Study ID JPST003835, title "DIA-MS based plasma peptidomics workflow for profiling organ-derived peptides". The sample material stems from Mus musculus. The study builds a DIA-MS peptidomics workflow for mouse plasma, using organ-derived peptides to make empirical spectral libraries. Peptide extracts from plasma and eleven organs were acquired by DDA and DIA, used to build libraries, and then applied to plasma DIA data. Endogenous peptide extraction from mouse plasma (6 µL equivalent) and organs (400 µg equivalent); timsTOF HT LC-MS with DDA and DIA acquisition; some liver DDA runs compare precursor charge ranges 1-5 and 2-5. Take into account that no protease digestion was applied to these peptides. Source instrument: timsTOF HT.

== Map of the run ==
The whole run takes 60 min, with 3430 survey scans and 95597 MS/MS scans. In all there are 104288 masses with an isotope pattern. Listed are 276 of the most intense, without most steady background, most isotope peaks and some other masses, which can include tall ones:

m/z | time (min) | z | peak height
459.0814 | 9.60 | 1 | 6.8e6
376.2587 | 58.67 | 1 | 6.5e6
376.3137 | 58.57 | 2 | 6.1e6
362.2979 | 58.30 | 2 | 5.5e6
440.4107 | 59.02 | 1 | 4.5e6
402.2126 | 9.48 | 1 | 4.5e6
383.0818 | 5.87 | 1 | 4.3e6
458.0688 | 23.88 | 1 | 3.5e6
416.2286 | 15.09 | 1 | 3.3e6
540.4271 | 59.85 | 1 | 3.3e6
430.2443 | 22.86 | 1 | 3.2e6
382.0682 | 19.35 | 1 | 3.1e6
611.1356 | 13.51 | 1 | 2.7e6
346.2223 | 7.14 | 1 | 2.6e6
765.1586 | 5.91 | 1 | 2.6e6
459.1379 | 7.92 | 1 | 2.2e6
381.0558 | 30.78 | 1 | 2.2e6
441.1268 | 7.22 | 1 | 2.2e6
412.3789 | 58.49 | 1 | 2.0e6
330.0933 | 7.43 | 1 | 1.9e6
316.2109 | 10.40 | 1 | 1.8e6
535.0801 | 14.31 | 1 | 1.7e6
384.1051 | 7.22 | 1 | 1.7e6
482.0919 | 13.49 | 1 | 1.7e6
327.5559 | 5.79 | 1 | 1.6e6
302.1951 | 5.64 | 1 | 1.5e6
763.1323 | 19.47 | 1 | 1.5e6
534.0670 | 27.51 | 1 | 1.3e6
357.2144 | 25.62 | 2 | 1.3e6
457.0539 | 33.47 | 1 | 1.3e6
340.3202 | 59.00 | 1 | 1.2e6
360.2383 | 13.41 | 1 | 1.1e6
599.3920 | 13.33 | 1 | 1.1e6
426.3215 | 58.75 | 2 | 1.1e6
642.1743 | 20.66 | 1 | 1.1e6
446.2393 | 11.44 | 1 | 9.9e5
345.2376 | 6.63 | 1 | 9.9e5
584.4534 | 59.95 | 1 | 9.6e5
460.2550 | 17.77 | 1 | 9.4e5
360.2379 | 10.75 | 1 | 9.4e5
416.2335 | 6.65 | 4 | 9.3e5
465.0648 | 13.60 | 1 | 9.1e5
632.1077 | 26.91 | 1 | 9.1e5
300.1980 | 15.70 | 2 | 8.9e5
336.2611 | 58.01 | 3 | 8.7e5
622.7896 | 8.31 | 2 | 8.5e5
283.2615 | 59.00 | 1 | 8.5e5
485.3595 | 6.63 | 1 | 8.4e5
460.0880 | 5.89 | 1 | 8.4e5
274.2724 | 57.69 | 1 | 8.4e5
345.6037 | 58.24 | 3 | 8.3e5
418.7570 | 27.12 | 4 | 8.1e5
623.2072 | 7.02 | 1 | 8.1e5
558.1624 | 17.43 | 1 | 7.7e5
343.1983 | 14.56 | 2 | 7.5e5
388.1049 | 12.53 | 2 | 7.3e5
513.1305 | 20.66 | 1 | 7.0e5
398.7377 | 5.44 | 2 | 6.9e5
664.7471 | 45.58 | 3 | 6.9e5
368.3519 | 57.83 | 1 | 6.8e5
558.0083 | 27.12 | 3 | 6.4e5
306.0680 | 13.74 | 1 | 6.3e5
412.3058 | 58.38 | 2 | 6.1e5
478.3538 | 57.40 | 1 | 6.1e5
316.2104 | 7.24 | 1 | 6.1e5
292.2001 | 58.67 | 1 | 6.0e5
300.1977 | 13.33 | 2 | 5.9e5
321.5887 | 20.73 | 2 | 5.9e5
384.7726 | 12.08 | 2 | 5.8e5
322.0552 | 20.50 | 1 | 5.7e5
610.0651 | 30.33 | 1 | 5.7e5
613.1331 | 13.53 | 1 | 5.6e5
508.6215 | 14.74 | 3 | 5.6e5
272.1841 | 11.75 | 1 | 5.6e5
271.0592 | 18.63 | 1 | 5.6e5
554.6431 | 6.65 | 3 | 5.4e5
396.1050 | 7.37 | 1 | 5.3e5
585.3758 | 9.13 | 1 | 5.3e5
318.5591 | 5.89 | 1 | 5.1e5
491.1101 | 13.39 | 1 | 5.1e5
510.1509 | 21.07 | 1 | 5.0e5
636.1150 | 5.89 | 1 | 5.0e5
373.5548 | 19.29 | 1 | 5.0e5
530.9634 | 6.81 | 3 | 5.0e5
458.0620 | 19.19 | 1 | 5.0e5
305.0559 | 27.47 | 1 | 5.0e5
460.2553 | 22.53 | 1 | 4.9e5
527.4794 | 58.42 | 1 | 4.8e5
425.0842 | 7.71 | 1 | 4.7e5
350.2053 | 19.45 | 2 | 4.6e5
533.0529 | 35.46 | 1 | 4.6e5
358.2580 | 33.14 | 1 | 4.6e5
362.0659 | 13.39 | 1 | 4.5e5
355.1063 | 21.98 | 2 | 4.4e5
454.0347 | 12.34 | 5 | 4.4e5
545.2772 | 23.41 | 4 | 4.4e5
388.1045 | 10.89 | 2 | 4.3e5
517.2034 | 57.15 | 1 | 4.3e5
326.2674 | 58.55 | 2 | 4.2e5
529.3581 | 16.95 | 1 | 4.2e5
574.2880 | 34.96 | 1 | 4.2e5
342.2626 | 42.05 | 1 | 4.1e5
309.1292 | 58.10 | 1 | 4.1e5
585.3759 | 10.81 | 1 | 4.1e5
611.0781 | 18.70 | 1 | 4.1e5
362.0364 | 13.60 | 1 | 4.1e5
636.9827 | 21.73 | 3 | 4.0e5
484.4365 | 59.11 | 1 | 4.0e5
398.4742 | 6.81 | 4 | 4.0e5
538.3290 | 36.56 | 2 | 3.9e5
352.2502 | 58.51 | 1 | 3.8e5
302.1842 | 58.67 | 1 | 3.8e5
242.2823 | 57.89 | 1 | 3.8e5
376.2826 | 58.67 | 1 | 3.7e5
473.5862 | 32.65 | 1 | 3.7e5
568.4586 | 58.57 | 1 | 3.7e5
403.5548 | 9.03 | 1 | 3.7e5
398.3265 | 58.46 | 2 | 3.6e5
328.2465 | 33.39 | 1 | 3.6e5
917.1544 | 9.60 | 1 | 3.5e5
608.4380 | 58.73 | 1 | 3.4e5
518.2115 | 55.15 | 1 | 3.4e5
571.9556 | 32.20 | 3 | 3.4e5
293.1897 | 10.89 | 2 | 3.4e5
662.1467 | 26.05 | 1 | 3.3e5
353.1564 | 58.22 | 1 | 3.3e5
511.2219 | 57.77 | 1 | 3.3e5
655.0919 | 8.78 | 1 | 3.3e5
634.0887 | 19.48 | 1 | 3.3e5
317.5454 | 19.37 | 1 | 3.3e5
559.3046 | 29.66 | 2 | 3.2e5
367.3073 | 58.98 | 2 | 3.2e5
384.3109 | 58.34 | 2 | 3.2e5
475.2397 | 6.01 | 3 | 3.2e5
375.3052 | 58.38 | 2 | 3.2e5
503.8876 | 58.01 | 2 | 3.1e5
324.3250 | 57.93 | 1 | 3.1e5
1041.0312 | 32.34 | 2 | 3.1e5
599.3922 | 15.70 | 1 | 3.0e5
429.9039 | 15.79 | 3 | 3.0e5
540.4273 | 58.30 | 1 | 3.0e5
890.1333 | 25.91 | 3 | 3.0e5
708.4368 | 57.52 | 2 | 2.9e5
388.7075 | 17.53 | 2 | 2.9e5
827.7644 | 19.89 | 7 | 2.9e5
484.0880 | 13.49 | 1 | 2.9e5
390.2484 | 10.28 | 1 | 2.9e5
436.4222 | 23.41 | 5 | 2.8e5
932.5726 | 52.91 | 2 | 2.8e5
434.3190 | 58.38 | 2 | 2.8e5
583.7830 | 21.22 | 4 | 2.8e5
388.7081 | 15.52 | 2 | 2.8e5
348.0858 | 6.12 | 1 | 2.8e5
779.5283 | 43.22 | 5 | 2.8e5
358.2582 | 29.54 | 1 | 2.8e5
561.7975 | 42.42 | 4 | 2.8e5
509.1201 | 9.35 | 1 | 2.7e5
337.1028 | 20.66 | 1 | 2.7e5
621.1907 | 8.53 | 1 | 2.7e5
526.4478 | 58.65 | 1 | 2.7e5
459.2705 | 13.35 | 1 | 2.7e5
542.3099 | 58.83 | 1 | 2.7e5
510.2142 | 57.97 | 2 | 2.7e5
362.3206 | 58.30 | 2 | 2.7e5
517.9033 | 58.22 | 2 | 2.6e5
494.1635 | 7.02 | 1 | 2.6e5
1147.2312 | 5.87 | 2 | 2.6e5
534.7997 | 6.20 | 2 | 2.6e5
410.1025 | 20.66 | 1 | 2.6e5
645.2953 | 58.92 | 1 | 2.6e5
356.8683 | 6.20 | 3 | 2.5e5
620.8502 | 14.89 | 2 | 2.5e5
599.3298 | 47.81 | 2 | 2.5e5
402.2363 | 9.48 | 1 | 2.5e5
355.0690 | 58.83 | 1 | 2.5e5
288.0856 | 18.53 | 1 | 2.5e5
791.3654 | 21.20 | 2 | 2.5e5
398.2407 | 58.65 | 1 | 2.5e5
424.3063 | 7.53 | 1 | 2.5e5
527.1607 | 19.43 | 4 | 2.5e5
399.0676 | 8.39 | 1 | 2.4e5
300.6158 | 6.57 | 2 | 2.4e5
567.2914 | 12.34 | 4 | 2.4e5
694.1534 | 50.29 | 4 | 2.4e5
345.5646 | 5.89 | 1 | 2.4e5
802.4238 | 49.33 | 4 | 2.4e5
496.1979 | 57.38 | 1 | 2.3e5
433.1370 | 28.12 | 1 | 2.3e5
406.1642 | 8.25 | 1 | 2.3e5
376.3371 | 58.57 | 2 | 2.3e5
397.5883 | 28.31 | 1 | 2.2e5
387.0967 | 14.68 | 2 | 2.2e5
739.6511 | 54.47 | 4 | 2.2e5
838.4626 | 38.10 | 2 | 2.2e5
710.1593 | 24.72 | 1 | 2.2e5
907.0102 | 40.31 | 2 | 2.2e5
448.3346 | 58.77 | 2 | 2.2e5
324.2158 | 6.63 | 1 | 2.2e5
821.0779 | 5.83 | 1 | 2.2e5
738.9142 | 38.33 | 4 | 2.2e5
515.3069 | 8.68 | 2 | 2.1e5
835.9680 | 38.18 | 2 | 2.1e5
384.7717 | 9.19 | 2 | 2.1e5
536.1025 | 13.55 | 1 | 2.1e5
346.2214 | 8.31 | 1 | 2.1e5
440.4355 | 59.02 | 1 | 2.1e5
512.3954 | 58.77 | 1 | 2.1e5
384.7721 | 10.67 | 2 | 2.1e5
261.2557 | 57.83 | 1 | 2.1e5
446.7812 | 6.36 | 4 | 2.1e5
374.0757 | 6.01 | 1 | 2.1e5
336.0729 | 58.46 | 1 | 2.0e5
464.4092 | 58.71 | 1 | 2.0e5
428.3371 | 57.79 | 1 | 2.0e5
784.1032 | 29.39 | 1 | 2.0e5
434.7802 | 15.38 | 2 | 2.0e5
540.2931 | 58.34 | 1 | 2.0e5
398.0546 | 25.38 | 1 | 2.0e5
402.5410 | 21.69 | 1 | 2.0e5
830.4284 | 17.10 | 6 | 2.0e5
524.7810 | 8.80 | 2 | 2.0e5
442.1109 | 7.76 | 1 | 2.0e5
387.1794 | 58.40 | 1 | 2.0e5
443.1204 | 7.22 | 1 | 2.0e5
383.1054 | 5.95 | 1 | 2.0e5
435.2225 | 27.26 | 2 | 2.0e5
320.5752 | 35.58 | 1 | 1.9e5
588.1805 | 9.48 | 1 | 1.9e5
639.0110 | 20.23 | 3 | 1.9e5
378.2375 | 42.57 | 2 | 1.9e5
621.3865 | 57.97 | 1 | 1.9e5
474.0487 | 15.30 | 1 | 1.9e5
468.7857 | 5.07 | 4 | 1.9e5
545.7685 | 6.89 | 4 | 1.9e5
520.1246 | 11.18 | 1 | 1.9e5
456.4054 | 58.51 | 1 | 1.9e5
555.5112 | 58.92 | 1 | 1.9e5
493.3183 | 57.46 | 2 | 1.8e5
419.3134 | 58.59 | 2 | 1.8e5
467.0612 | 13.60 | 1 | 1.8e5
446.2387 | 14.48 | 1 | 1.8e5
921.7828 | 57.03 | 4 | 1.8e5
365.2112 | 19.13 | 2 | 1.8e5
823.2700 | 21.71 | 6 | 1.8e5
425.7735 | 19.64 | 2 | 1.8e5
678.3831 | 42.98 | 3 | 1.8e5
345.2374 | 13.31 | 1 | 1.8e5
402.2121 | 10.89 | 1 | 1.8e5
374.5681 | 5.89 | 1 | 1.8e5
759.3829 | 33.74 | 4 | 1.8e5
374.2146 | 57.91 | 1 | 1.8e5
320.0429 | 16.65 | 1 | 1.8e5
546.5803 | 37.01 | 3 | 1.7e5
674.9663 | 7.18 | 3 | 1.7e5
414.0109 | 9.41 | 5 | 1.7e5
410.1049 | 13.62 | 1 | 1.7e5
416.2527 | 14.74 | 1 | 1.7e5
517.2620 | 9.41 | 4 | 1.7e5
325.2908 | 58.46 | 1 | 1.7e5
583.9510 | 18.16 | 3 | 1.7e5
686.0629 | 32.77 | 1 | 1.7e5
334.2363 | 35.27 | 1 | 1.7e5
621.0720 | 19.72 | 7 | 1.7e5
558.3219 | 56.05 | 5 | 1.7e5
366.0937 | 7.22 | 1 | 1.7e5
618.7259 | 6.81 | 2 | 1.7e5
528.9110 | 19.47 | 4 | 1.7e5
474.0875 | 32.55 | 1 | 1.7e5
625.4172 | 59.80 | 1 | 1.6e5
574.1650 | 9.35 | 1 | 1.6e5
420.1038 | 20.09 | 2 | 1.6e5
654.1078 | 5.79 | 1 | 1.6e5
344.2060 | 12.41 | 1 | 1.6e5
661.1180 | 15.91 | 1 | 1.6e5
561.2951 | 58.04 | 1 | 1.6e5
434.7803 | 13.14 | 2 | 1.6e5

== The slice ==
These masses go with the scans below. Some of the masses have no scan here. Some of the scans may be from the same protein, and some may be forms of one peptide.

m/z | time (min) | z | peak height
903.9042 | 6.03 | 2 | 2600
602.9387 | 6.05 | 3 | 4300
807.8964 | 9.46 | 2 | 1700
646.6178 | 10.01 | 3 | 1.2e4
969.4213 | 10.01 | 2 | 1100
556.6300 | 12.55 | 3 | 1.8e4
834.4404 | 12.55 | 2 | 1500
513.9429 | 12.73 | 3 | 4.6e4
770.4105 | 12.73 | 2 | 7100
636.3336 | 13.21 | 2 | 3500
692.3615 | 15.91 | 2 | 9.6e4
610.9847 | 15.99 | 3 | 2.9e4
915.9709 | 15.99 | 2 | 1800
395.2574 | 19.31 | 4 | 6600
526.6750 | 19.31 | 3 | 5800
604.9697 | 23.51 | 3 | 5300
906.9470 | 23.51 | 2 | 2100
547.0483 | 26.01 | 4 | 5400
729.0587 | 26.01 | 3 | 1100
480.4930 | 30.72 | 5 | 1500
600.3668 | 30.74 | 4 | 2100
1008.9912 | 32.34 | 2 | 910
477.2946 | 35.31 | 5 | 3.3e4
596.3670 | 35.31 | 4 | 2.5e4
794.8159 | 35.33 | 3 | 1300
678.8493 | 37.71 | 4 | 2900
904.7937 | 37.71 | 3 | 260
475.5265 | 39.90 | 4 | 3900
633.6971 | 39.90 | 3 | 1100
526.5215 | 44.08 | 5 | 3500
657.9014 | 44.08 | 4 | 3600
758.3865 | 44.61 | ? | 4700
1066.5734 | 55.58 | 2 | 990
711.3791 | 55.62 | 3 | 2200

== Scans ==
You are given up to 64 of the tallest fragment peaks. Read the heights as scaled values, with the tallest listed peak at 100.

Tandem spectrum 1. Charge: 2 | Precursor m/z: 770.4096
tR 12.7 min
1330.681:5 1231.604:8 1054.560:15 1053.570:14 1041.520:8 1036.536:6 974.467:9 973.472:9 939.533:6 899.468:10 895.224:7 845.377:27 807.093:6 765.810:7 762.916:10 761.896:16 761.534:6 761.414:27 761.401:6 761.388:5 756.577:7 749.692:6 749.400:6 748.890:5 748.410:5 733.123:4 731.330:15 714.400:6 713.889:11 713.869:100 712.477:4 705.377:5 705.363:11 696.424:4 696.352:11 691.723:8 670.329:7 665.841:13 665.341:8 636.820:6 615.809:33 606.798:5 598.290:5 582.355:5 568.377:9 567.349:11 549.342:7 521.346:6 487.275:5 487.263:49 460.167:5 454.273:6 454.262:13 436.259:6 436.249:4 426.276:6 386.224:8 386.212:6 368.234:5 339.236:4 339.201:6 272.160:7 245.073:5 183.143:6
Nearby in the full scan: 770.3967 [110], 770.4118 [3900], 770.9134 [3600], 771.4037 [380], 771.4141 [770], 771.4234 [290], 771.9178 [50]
First choice: IPVGSLKNEDTPNR
Estimated confidence: very strong
Alternative assignments: none
Annotation: 386.212: y3+, 436.259: b5-H2O+, 454.262: b5+, 460.167: internal-NEDT, 487.263: y4+, 549.342: b6-H2O+, 567.349: b6+, 606.798: y11-H2O++, 615.809: y11++, 665.341: y12++, 705.363: y13-NH3++, 713.869: y13++, 731.330: y6+, 761.401: p-H2O++, 761.896: p-NH3++, 845.377: y7+, 973.472: y8+, 974.467: y8+ M+1, 1036.536: b10-NH3+, 1053.570: b10+

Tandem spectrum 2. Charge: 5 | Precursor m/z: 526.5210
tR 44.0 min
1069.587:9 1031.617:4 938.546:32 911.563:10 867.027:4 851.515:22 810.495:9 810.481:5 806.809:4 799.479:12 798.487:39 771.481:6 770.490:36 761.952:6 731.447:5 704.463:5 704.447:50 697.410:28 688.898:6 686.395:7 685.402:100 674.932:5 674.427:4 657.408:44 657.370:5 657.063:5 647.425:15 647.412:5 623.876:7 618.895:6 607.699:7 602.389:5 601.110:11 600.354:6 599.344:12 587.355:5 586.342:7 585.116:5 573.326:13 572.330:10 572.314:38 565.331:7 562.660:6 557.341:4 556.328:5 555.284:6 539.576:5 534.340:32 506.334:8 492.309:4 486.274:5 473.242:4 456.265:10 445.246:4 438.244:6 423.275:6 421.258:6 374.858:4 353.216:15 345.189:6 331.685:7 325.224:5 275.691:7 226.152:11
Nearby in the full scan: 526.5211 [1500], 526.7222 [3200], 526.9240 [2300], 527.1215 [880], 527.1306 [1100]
First choice: VIVTRSGAILPKPVKMSFGLLRVF
Estimated confidence: strong
Alternative assignments: none
Annotation: 325.224: internal-KPV, 345.189: internal-TRS, 421.258: y3+, 456.265: internal-PVKM, 534.340: y4+, 599.344: y10++, 647.425: y5+, 688.898: y12-NH3++, 697.410: y12++, 704.447: y6+, 851.515: y7+, 938.546: y8+, 1069.587: y9+

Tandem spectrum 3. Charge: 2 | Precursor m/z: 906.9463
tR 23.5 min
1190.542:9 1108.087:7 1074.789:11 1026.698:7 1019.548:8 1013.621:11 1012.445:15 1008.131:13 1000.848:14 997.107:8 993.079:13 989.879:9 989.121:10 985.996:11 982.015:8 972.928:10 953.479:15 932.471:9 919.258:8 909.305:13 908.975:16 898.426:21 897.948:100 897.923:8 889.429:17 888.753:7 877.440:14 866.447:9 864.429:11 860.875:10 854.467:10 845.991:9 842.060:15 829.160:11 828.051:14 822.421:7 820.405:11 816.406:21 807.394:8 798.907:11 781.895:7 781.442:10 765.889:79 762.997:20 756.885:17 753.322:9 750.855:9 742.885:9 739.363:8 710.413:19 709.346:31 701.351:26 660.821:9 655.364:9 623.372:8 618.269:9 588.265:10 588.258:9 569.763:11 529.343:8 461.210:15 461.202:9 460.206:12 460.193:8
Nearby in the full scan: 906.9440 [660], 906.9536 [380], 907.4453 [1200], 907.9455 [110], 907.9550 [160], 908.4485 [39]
First choice: ESKDQLSEDASKVITY
Estimated confidence: very strong
Alternative assignments: none
Annotation: 460.206: b4+, 588.265: b5+, 623.372: y5+, 701.351: b6+, 709.346: b13++, 710.413: y6+, 756.885: b14-H2O++, 765.889: b14++, 781.442: y7+, 798.907: y14++, 807.394: b15-H2O++, 816.406: b15++, 897.948: p-H2O++, 898.426: p-NH3++

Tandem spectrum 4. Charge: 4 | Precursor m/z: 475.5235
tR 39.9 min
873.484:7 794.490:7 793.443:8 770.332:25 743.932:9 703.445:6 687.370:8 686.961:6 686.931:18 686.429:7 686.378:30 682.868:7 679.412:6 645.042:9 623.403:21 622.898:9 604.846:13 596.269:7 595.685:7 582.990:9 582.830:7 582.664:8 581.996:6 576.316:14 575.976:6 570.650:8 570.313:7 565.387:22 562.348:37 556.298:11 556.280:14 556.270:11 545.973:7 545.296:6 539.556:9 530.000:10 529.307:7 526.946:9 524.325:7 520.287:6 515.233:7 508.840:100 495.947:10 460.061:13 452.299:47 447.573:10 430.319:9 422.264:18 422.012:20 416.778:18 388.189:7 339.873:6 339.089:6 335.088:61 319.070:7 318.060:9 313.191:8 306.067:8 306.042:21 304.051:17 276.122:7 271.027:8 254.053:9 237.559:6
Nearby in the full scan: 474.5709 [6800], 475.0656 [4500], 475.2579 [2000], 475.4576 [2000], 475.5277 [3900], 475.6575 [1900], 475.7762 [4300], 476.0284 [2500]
First choice: [+42.0106]-GDPSKQDILAIFKRLR
Estimated confidence: very strong
Alternative assignments: none
Annotation: 416.778: y6++, 422.012: y14++++, 422.264: y14++++ M+1, 452.299: y7++, 508.840: y8++, 530.000: y13+++, 562.348: y14+++, 565.387: y9++, 622.898: y10++, 686.931: y11++, 770.332: b7+, 794.490: y13++

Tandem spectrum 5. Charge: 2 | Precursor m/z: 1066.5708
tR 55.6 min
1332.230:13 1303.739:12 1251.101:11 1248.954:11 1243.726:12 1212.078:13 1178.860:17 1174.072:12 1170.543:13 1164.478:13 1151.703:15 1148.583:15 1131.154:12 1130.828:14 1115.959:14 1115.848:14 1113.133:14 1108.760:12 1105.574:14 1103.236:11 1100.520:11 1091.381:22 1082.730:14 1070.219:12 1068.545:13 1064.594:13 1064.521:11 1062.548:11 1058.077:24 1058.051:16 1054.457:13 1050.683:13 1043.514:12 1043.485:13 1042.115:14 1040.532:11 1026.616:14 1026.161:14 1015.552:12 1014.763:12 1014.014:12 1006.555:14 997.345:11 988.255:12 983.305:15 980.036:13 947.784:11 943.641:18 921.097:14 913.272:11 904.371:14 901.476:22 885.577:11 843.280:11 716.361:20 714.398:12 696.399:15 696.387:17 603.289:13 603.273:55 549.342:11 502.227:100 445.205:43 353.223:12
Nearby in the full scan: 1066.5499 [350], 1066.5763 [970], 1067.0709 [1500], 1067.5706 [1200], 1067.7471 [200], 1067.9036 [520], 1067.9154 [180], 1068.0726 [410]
First choice: LATLESVFQELGKLTGPSNQ
Estimated confidence: strong
Alternative assignments: none
Annotation: 445.205: y4+, 502.227: y5+, 603.273: y6+, 714.398: b7+, 716.361: y7+, 901.476: y9+, 1058.051: p-NH3++

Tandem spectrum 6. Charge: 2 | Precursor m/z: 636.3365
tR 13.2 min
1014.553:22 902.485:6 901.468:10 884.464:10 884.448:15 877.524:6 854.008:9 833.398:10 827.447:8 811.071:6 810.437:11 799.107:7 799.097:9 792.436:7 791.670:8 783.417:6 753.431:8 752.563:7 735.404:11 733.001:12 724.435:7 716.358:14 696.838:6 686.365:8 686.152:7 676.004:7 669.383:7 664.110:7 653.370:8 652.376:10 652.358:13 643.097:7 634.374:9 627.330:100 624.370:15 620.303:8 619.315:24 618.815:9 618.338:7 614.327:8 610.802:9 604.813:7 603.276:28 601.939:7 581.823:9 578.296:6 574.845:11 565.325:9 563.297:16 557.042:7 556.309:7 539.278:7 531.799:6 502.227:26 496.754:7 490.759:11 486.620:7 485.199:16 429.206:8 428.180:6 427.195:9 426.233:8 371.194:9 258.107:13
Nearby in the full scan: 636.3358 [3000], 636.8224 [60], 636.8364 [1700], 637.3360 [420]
Relative to scan 5, the neutral mass is about 860.47 Da lighter. Shared peaks include that scan's y5+, y6+, y7+ and y9+.
First choice: QELGKLTGPSNQ
Estimated confidence: very strong
Alternative assignments: none
Annotation: 258.107: b2+, 371.194: b3+, 427.195: y4-H2O+, 428.180: y4-NH3+, 485.199: y5-NH3+, 502.227: y5+, 539.278: b5-NH3+, 556.309: b5+, 563.297: b11++, 603.276: y6+, 627.330: p-H2O++, 652.358: b6-NH3+, 669.383: b6+, 716.358: y7+, 810.437: b8-NH3+, 827.447: b8+, 884.448: y9-NH3+, 901.468: y9+, 1014.553: y10+

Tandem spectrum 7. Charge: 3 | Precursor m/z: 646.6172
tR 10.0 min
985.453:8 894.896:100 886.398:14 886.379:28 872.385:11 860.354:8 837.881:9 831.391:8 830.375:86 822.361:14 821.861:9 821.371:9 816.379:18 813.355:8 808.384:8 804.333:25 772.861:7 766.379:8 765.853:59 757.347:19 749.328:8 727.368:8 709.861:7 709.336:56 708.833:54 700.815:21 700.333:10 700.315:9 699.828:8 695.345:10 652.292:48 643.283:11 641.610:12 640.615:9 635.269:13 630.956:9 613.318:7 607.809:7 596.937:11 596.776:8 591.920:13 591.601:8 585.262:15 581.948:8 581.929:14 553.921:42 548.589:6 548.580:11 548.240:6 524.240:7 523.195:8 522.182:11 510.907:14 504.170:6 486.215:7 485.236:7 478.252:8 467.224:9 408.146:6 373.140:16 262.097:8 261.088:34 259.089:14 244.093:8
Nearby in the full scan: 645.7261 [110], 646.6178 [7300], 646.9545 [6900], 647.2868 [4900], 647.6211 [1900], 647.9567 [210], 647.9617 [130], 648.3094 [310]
First choice: DSKENTEKNEQINEEM
Estimated confidence: strong
Alternative assignments: none
Annotation: 244.093: internal-EN, 259.089: internal-EE, 261.088: y2-H2O+, 408.146: y3+, 485.236: internal-NEQI, 486.215: internal-INEE, 504.170: y4-H2O+, 522.182: y4+, 635.269: y5+, 640.615: p-H2O+++, 643.283: b11-H2O++, 652.292: b11++, 699.828: b12-H2O++, 700.315: b12-NH3++, 700.333: b12-H2O++ M+1, 708.833: b12++, 709.336: b12++ M+1, 757.347: b13-NH3++, 765.853: b13++, 804.333: b7+, 821.371: b14-H2O++, 821.861: b14-NH3++, 822.361: b14-NH3++ M+1, 830.375: b14++, 886.379: b15-NH3++, 894.896: b15++

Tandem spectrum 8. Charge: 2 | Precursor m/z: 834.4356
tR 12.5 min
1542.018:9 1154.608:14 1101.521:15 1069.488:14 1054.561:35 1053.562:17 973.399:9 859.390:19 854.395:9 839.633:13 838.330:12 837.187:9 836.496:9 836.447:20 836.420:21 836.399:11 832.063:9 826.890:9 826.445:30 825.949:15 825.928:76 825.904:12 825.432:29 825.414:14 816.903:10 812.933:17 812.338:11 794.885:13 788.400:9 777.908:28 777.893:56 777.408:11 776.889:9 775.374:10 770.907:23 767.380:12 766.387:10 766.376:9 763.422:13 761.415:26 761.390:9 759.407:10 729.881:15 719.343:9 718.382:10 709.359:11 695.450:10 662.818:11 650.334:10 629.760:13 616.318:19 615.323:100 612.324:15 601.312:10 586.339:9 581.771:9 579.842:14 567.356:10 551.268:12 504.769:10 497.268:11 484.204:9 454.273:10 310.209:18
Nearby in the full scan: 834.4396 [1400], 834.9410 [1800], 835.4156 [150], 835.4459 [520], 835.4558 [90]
Against scan 1, this peptide measures about 128.05 Da heavier. The peaks in common include that scan's b5+, b6+ and b10+. Shifted by that mass, divided by the ion's charge: scan 1's y4+ to 615.323 (y5+ here), y6+ to 859.390 (y7+ here), y8+ to 1101.521 (y9+ here), y13++ to 777.893 (y14++ here).
First choice: IPVGSLKNEDTPNRQ
Estimated confidence: very strong
Alternative assignments: none
Annotation: 310.209: b3+, 454.273: b5+, 551.268: y9++, 567.356: b6+, 615.323: y5+, 695.450: b7+, 761.415: b14++, 777.893: y14++, 825.432: p-H2O++, 825.928: p-NH3++, 859.390: y7+, 1053.562: b10+, 1101.521: y9+, 1154.608: b11+

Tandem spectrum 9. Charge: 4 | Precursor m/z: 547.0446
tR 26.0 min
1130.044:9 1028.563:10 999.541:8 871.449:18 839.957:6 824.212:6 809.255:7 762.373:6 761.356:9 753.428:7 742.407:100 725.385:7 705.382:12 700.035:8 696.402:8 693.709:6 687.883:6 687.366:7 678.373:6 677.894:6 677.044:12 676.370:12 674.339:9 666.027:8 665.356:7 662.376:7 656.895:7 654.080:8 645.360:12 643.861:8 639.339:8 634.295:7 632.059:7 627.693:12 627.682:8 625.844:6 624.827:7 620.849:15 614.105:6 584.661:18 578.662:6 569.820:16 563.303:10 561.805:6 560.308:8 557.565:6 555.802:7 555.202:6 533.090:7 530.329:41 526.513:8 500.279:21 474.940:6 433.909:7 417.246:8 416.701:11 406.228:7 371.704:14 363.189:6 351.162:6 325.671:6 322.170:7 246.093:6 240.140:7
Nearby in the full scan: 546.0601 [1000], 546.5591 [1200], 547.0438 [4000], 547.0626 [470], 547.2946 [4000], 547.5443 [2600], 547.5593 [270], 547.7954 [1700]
First choice: ASFQRNQLLQKEPDLRLE
Estimated confidence: strong
Alternative assignments: none
Annotation: 363.189: y6-NH3++, 371.704: y6++, 416.701: b7++, 417.246: y3+, 500.279: y8++, 530.329: y4+, 555.802: y9-NH3++, 584.661: y14+++, 620.849: y10++, 645.360: y5+, 676.370: y16+++, 705.382: y17+++, 725.385: y6-NH3+, 742.407: y6+, 871.449: y7+, 999.541: y8+

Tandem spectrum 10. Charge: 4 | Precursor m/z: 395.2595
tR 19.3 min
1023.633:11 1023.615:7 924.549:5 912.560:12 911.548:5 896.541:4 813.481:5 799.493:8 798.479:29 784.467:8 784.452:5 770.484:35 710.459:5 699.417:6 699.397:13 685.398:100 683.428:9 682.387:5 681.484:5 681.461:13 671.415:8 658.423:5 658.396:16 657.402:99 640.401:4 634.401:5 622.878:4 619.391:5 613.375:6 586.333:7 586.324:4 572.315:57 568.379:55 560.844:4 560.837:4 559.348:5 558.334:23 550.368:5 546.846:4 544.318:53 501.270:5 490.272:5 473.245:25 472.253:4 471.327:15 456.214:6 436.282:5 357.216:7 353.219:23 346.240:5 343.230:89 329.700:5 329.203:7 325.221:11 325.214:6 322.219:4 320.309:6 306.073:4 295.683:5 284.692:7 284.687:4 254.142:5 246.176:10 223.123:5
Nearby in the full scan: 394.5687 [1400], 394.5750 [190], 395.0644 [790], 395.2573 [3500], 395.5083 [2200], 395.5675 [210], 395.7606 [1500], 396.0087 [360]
First choice: VIVTRSGAILPKPVK
Estimated confidence: very strong
Alternative assignments: none
Annotation: 284.692: y5++, 325.221: y3-H2O+, 343.230: y3+, 357.216: b7++, 471.327: y4+, 568.379: y5+, 681.461: y6+, 683.428: y13++, 784.467: b8+

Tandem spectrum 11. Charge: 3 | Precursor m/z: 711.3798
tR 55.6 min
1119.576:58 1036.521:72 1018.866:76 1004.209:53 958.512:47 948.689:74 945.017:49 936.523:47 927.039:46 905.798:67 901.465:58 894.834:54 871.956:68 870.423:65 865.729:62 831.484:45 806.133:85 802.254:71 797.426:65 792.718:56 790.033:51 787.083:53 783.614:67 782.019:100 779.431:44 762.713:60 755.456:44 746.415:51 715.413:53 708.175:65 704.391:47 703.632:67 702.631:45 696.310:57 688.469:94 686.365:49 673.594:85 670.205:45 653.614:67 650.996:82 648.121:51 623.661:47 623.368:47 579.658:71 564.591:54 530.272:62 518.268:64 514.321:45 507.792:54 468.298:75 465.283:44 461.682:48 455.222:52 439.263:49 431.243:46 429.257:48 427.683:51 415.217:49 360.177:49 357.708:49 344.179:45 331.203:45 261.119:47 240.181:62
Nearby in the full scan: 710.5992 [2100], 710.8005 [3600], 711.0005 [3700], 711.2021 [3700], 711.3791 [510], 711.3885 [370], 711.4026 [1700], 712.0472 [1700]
First choice: LATLESVFQELGKLTGPSNQ
Estimated confidence: weak
Alternative assignments: none
Annotation: 261.119: y2+, 507.792: y10++, 901.465: y9+, 936.523: b18++

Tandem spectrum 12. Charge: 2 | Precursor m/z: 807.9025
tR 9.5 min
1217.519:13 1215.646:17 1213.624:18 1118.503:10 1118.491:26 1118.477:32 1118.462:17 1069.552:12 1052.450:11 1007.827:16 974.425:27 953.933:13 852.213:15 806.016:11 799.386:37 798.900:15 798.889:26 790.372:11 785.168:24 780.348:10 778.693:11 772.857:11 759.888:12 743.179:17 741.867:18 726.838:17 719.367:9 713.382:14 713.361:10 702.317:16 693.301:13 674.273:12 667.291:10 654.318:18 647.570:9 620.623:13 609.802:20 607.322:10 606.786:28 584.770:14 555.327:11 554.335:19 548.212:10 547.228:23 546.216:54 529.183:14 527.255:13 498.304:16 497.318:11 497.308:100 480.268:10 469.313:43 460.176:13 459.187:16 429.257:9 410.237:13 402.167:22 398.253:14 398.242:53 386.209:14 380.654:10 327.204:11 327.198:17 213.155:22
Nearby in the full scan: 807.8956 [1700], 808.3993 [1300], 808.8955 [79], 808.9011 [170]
First choice: LVNAVGSGRSQSGPNGD
Estimated confidence: strong
Alternative assignments: none
Annotation: 327.204: b3+, 398.242: b4+, 402.167: y4+, 459.187: y5+, 469.313: a5+, 497.308: b5+, 529.183: y6-NH3+, 546.216: y6+, 554.335: b6+, 607.322: b13++, 674.273: y7+, 693.301: y15-NH3++, 798.889: p-H2O++, 799.386: p-NH3++, 974.425: y10+, 1118.477: y12+, 1213.624: b13+

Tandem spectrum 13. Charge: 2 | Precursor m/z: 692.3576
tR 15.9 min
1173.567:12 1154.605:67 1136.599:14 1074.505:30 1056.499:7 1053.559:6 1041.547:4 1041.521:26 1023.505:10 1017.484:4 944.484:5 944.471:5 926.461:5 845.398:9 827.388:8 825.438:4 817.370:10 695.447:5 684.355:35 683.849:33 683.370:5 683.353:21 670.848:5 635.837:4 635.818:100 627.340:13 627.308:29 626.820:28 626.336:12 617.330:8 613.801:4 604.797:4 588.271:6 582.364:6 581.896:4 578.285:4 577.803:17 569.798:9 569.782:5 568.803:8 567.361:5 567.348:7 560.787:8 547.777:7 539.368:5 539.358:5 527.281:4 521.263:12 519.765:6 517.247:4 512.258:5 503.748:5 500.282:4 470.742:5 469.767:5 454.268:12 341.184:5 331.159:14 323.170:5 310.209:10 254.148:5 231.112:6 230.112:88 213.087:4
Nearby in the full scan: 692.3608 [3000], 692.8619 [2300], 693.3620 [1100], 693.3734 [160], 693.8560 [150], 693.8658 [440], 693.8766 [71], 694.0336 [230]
Compared with scan 1, the neutral mass is about 156.10 Da lighter. The peaks in common include scan 1's b5+, b6+ and b10+. Shifted by that mass, divided by the ion's charge: that scan's y3+ to 230.112 (y2+ here), y4+ to 331.159 (y3+ here), y8+ to 817.370 (y7+ here), y13++ to 635.818 (y12++ here).
First choice: IPVGSLKNEDTPN
Estimated confidence: very strong
Alternative assignments: none
Annotation: 213.087: y2-NH3+, 230.112: y2+, 254.148: internal-PVG, 310.209: b3+, 331.159: y3+, 341.184: internal-PVGS, 454.268: b5+, 469.767: b9++, 527.281: b10++, 539.358: a6+, 567.348: b6+, 568.803: b11-H2O++, 577.803: b11++, 578.285: y11-H2O++, 582.364: internal-PVGSLK, 617.330: b12-H2O++, 626.336: b12++, 626.820: y12-H2O++, 627.308: y12-NH3++, 635.818: y12++, 683.353: p-H2O++, 683.849: p-NH3++, 684.355: p-NH3++ M+1, 695.447: b7+, 817.370: y7+, 1017.484: y9+, 1053.559: b10+, 1056.499: y10-H2O+, 1074.505: y10+, 1136.599: b11-H2O+, 1154.605: b11+, 1173.567: y11+

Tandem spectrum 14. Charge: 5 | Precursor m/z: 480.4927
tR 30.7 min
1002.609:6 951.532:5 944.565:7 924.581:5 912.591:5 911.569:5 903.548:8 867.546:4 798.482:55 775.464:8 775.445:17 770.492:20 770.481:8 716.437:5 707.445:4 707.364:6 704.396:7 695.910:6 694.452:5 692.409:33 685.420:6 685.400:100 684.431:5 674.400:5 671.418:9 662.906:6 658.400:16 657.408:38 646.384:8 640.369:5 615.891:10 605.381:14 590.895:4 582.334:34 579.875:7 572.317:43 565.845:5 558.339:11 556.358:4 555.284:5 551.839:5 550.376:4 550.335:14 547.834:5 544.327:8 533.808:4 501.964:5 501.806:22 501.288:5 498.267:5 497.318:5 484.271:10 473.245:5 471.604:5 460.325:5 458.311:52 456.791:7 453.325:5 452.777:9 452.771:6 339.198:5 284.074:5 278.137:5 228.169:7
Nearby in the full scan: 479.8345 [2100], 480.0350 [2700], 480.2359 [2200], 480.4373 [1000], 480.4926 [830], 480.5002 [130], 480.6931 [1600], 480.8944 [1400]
First choice: VIVTRSGAILPKPVKM[+15.9949]SFGLLR
Estimated confidence: strong
Alternative assignments: none
Annotation: 458.311: y4+, 484.271: y8++, 497.318: b10-NH3++, 501.806: y9-CH4SO++, 533.808: y9++, 550.335: y10-CH4SO++, 582.334: y10++, 605.381: y5+, 646.384: y11++, 658.400: b13-NH3++, 674.400: y6-H2O+, 692.409: y6+, 707.445: b14-H2O++, 775.445: y7-CH4SO+, 903.548: y8-CH4SO+, 1002.609: y9-CH4SO+

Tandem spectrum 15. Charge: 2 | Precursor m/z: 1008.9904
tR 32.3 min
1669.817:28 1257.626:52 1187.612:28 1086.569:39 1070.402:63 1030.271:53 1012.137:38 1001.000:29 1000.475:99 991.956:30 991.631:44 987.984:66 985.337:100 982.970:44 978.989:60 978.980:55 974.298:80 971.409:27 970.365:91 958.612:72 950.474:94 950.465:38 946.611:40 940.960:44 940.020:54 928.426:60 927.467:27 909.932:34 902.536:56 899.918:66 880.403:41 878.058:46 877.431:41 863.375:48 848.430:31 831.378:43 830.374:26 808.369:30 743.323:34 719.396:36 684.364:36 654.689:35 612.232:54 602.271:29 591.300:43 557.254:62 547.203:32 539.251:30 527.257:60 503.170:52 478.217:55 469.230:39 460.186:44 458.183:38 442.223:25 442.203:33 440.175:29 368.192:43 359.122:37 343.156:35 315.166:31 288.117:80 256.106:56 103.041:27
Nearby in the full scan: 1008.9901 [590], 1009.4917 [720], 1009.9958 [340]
First choice: VVGGEDWSPIEEKIETQT
Estimated confidence: very strong
Alternative assignments: none
Annotation: 359.122: internal-GGED, 442.223: b5+, 469.230: internal-PIEE, 478.217: y4+, 539.251: b6-H2O+, 557.254: b6+, 591.300: y5+, 719.396: y6+, 743.323: b7+, 830.374: b8+, 848.430: y7+, 909.932: y16++, 940.960: b17-NH3++, 950.465: y17-H2O++, 1000.475: p-NH3++, 1187.612: y10+, 1257.626: y11-NH3+

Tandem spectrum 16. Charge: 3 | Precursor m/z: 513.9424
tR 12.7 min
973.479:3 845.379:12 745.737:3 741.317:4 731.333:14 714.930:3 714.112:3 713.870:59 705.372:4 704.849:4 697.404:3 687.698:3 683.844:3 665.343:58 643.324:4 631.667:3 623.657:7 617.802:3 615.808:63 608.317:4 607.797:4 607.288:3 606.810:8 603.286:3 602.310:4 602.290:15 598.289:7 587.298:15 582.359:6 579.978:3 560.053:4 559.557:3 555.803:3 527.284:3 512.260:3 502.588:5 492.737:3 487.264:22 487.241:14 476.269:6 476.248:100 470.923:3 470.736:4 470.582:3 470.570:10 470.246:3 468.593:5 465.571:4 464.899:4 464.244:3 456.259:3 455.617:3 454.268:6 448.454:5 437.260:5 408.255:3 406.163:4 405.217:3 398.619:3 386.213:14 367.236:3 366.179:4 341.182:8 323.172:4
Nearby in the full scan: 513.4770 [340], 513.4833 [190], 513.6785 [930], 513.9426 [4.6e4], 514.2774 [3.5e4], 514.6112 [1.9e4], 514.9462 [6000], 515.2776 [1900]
Same neutral mass as scan 1, in a different charge state and at about the same time. Recurring here: scan 1's y3+, y4+, y6+, y7+, y8+, y11++, y12++ and y13++.
First choice: IPVGSLKNEDTPNR
Estimated confidence: very strong
Alternative assignments: none
Annotation: 341.182: internal-PVGS, 367.236: b4+, 386.213: y3+, 454.268: b5+, 476.248: y13+++, 487.241: y8++, 487.264: y4+, 527.284: b10++, 582.359: internal-PVGSLK, 587.298: y10++, 602.290: y5+, 606.810: y11-H2O++, 615.808: y11++, 665.343: y12++, 713.870: y13++, 731.333: y6+, 845.379: y7+, 973.479: y8+

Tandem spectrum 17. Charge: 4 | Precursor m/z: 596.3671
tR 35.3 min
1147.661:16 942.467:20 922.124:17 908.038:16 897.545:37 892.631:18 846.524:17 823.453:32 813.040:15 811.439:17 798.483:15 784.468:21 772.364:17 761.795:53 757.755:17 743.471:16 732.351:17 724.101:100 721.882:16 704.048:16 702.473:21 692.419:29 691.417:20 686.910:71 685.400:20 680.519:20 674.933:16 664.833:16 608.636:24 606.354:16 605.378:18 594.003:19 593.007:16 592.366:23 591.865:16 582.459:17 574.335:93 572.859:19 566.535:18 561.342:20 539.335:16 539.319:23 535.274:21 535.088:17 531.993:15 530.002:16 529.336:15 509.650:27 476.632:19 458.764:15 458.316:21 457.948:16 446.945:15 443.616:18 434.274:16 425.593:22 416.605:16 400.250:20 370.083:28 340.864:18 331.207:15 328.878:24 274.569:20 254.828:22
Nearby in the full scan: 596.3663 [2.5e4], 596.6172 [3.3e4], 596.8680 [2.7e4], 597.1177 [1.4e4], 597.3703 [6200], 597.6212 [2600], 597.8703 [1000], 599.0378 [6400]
Relative to scan 14, this peptide measures about 15.99 Da lighter. The peaks in common include that scan's y4+, y5+ and y6+. Shifted by that mass, divided by the ion's charge: that scan's y10++ to 574.335.
First choice: VIVTRSGAILPKPVKMSFGLLR
Estimated confidence: strong
Alternative assignments: none
Annotation: 458.316: y4+, 574.335: y10++, 591.865: p-H2O++++, 605.378: y5+, 686.910: y12++, 692.419: y6+, 724.101: y20+++, 761.795: y21+++, 784.468: b8+, 823.453: y7+, 897.545: b9+, 1147.661: y10+

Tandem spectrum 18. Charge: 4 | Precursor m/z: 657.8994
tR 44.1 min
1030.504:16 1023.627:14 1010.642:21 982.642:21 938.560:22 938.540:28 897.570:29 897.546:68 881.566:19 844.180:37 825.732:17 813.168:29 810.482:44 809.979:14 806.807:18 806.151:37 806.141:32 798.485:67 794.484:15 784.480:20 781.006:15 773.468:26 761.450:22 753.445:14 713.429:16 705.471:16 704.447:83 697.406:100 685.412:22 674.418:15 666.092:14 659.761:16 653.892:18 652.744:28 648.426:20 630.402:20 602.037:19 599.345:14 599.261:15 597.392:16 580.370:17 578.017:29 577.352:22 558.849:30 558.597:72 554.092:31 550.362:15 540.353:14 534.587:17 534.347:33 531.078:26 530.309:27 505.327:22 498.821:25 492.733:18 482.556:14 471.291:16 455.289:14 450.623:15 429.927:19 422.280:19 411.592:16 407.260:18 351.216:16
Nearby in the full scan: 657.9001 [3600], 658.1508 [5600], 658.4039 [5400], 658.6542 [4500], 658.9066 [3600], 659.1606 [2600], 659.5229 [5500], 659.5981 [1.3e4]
The same neutral mass as scan 2, in a different charge state and at about the same time. The peaks in common include scan 2's y4+, y6+, y8+, y10++ and y12++.
First choice: VIVTRSGAILPKPVKMSFGLLRVF
Estimated confidence: strong
Alternative assignments: none
Annotation: 534.347: y4+, 578.017: y15+++, 599.345: y10++, 630.402: y5-NH3+, 697.406: y12++, 704.447: y6+, 713.429: b7+, 761.450: y13++, 784.480: b8+, 806.151: y22+++, 809.979: y14++, 897.546: b9+, 938.540: y8+, 982.642: a10+, 1010.642: b10+

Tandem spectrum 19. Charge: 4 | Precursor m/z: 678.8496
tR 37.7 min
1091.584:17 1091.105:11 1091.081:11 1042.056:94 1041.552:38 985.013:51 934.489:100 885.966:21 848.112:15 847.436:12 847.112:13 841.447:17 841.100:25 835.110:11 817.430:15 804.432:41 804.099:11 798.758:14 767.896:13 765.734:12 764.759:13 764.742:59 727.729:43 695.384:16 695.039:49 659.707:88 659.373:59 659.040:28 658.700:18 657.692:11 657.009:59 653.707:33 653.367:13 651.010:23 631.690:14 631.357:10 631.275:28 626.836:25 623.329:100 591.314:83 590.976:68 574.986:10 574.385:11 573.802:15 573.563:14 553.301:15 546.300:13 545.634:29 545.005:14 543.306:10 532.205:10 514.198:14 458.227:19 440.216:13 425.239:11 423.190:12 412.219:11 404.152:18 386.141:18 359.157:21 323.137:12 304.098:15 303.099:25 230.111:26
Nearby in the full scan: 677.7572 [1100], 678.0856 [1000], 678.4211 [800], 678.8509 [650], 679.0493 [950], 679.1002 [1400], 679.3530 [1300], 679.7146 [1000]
First choice: [+42.0106]-METQVLTPHVYWAQRHRELYL
Estimated confidence: very strong
Alternative assignments: none
Annotation: 303.099: b2+, 359.157: internal-ETQ, 386.141: b3-H2O+, 404.152: b3+, 458.227: internal-ETQV, 514.198: b4-H2O+, 532.205: b4+, 590.976: y13+++, 591.314: y13+++ M+1, 623.329: y14+++, 631.275: b5+, 657.009: y15+++, 727.729: y17+++, 767.896: y11++, 804.099: y19+++, 817.430: y12++, 847.112: y20+++, 885.966: y13++, 934.489: y14++, 985.013: y15++, 1041.552: y16++, 1091.081: y17++, 1091.584: y17++ M+1

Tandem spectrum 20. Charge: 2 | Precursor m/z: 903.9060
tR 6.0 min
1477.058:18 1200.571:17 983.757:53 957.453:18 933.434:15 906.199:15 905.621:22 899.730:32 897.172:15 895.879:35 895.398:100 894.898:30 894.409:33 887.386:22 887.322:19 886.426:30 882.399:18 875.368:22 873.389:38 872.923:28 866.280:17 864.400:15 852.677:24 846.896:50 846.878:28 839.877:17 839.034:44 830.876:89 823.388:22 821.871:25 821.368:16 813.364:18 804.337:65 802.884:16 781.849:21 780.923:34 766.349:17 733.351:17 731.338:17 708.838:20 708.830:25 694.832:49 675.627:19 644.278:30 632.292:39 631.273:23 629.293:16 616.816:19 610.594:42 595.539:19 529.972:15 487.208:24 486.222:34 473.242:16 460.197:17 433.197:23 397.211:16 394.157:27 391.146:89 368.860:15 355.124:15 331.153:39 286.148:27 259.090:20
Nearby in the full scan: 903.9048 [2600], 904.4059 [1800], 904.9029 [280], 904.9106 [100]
Against scan 7, this peptide measures about 131.03 Da lighter. Shared peaks include that scan's b7+ and b12++. Shifted by that mass: that scan's y4+ to 391.146 (y3+ here).
First choice: DSKENTEKNEQINEE
Estimated confidence: strong
Alternative assignments: none
Annotation: 259.090: y2-H2O+, 391.146: y3+, 394.157: b7-NH3++, 460.197: b4+, 486.222: y4-H2O+, 487.208: y4-NH3+, 632.292: y5+, 708.838: b12++, 802.884: y13++, 804.337: b7+, 821.368: b14-H2O++, 821.871: b14-NH3++, 875.368: y7+, 894.898: p-H2O++, 895.398: p-NH3++

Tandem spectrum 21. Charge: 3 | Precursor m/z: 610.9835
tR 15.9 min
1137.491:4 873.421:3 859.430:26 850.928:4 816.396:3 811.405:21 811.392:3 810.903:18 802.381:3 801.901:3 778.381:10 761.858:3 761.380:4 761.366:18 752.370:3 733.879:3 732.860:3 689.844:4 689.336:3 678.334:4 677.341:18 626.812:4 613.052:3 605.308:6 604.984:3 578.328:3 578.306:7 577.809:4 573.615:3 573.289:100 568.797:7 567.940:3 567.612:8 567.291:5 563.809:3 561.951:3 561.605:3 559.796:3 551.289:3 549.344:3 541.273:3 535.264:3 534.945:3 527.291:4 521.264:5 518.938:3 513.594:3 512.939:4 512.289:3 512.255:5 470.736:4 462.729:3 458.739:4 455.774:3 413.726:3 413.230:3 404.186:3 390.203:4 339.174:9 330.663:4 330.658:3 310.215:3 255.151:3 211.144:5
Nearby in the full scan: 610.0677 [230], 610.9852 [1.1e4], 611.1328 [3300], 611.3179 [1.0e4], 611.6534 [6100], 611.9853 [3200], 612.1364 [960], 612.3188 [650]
Relative to scan 8, the neutral mass is about 163.07 Da heavier. The peaks in common include that scan's b3+. Shifted by that mass, divided by the ion's charge: that scan's y5+ to 778.381 (y6+ here), y14++ to 859.430 (y15++ here).
First choice: IPVGSLKNEDTPNRQY
Estimated confidence: strong
Alternative assignments: none
Annotation: 211.144: b2+, 310.215: b3+, 330.658: y5-NH3++, 339.174: y5++, 527.291: b10++, 549.344: b6-H2O+, 568.797: b11-H2O++, 573.289: y15+++, 577.809: b11++, 604.984: p-H2O+++, 605.308: p-NH3+++, 677.341: y5+, 689.336: y11++, 732.860: y12++, 752.370: y13-H2O++, 761.366: y13++, 778.381: y6+, 801.901: y14-H2O++, 802.381: y14-NH3++, 810.903: y14++, 811.405: y14++ M+1, 850.928: y15-NH3++, 859.430: y15++

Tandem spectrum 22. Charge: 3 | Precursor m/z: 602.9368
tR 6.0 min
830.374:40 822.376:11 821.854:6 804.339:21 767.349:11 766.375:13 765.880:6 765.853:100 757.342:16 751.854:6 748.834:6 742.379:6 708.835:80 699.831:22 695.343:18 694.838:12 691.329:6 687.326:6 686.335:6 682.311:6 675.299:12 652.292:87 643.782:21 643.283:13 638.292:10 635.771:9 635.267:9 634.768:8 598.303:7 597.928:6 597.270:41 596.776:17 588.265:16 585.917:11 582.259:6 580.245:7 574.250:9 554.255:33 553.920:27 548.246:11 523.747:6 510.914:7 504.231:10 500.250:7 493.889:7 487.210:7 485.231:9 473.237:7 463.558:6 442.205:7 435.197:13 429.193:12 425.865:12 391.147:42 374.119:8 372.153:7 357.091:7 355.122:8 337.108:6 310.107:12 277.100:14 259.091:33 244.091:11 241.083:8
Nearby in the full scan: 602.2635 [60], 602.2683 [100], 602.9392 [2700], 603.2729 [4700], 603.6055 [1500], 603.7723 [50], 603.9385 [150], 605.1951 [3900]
The same neutral mass as scan 20, at another charge and at about the same time. The peaks in common include scan 20's b7+, b12++ and y3+.
First choice: DSKENTEKNEQINEE
Estimated confidence: very strong
Alternative assignments: none
Annotation: 259.091: y2-H2O+, 277.100: y2+, 372.153: internal-NEQ, 374.119: y3-NH3+, 391.147: y3+, 473.237: internal-KENT, 487.210: y4-NH3+, 500.250: internal-KNEQ, 504.231: y4+, 523.747: b9++, 574.250: b5+, 588.265: b10++, 597.270: p-NH3+++, 643.283: b11-H2O++, 643.782: b11-NH3++, 652.292: b11++, 675.299: b6+, 699.831: b12-H2O++, 708.835: b12++, 757.342: b13-NH3++, 765.853: b13++, 804.339: b7+, 821.854: b14-NH3++, 830.374: b14++

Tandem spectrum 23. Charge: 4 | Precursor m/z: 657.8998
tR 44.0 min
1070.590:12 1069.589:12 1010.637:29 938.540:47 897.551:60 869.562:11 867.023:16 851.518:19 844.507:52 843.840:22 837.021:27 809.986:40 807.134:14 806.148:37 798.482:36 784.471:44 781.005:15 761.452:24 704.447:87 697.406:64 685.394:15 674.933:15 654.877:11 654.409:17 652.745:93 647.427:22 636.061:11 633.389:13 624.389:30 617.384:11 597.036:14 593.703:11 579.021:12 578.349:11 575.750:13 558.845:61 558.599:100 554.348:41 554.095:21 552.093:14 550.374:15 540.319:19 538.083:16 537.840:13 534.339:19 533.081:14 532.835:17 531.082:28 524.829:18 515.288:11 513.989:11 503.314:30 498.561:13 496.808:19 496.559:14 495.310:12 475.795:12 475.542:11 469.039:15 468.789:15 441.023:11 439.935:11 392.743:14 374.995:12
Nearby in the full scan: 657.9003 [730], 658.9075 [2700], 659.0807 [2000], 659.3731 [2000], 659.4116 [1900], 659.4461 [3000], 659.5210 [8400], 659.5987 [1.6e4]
Same neutral mass as scan 2, in a different charge state and at about the same time. Shared peaks include scan 2's y4+, y5+, y6+, y7+, y8+, y9+ and y12++.
First choice: VIVTRSGAILPKPVKMSFGLLRVF
Estimated confidence: very strong
Alternative assignments: none
Annotation: 392.743: b8++, 534.339: y4+, 540.319: y14+++, 550.374: internal-PKPVK, 554.348: b11++, 647.427: y5+, 697.406: y12++, 704.447: y6+, 761.452: y13++, 784.471: b8+, 806.148: y22+++, 809.986: y14++, 837.021: b16-H2O++, 843.840: y23+++, 851.518: y7+, 869.562: a9+, 897.551: b9+, 938.540: y8+, 1010.637: b10+, 1069.589: y9+, 1070.590: y9+ M+1

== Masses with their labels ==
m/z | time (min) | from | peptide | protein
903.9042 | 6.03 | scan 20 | DSKENTEKNEQINEE | Scg2
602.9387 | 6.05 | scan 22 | DSKENTEKNEQINEE | Scg2
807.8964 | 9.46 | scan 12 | LVNAVGSGRSQSGPNGD | Scg2
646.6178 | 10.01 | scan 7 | DSKENTEKNEQINEEM | Scg2
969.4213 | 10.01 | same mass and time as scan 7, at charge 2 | DSKENTEKNEQINEEM | Scg2
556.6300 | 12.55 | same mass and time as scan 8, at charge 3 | IPVGSLKNEDTPNRQ | Scg2
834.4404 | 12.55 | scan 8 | IPVGSLKNEDTPNRQ | Scg2
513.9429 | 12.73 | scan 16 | IPVGSLKNEDTPNR | Scg2
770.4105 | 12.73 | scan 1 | IPVGSLKNEDTPNR | Scg2
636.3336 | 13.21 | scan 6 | QELGKLTGPSNQ | Scg2
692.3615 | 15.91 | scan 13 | IPVGSLKNEDTPN | Scg2
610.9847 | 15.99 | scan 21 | IPVGSLKNEDTPNRQY | Scg2
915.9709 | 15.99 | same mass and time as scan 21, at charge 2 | IPVGSLKNEDTPNRQY | Scg2
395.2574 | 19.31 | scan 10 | VIVTRSGAILPKPVK | Smdt1
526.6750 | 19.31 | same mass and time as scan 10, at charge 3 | VIVTRSGAILPKPVK | Smdt1
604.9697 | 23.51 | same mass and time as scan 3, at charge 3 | ESKDQLSEDASKVITY | Scg2
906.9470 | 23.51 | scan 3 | ESKDQLSEDASKVITY | Scg2
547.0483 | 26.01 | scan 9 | ASFQRNQLLQKEPDLRLE | Scg2
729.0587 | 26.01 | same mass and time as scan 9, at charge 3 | ASFQRNQLLQKEPDLRLE | Scg2
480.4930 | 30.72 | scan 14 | VIVTRSGAILPKPVKM[+15.9949]SFGLLR | Smdt1
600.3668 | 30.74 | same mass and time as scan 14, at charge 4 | VIVTRSGAILPKPVKM[+15.9949]SFGLLR | Smdt1
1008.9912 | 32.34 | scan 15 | VVGGEDWSPIEEKIETQT | Scg2
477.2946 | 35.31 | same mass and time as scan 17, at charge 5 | VIVTRSGAILPKPVKMSFGLLR | Smdt1
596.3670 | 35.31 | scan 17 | VIVTRSGAILPKPVKMSFGLLR | Smdt1
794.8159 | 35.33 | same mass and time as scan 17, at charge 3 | VIVTRSGAILPKPVKMSFGLLR | Smdt1
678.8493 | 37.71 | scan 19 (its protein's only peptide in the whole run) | [+42.0106]-METQVLTPHVYWAQRHRELYL | Hacd3 (rests on one peptide)
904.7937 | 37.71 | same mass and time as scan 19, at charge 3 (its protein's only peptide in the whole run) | [+42.0106]-METQVLTPHVYWAQRHRELYL | Hacd3 (rests on one peptide)
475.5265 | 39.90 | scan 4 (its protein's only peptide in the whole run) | [+42.0106]-GDPSKQDILAIFKRLR | Arfgap3 (rests on one peptide)
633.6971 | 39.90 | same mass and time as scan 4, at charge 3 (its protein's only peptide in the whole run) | [+42.0106]-GDPSKQDILAIFKRLR | Arfgap3 (rests on one peptide)
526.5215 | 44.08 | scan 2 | VIVTRSGAILPKPVKMSFGLLRVF | Smdt1
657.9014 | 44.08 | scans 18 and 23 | VIVTRSGAILPKPVKMSFGLLRVF | Smdt1
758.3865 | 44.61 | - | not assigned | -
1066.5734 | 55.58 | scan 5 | LATLESVFQELGKLTGPSNQ | Scg2
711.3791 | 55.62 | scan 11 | LATLESVFQELGKLTGPSNQ (uncertain) | Scg2, if the peptide is right

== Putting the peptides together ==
- Scans 1, 3, 5, 6, 7, 8, 9, 12, 13, 15, 16, 20, 21 and 22: 12 peptides of Secretogranin-2 (Scg2, Q03517). These scans cover residues 28-45, 197-216, 246-263, 269-284, 300-315, 319-335 and 569-584 of its 617 residues. Scan 11 may belong here too.
- Scans 2, 10, 14, 17, 18 and 23: 3 peptides of Essential MCU regulator, mitochondrial (Smdt1, Q9DB10). These scans cover residues 48-71 of its 107 residues.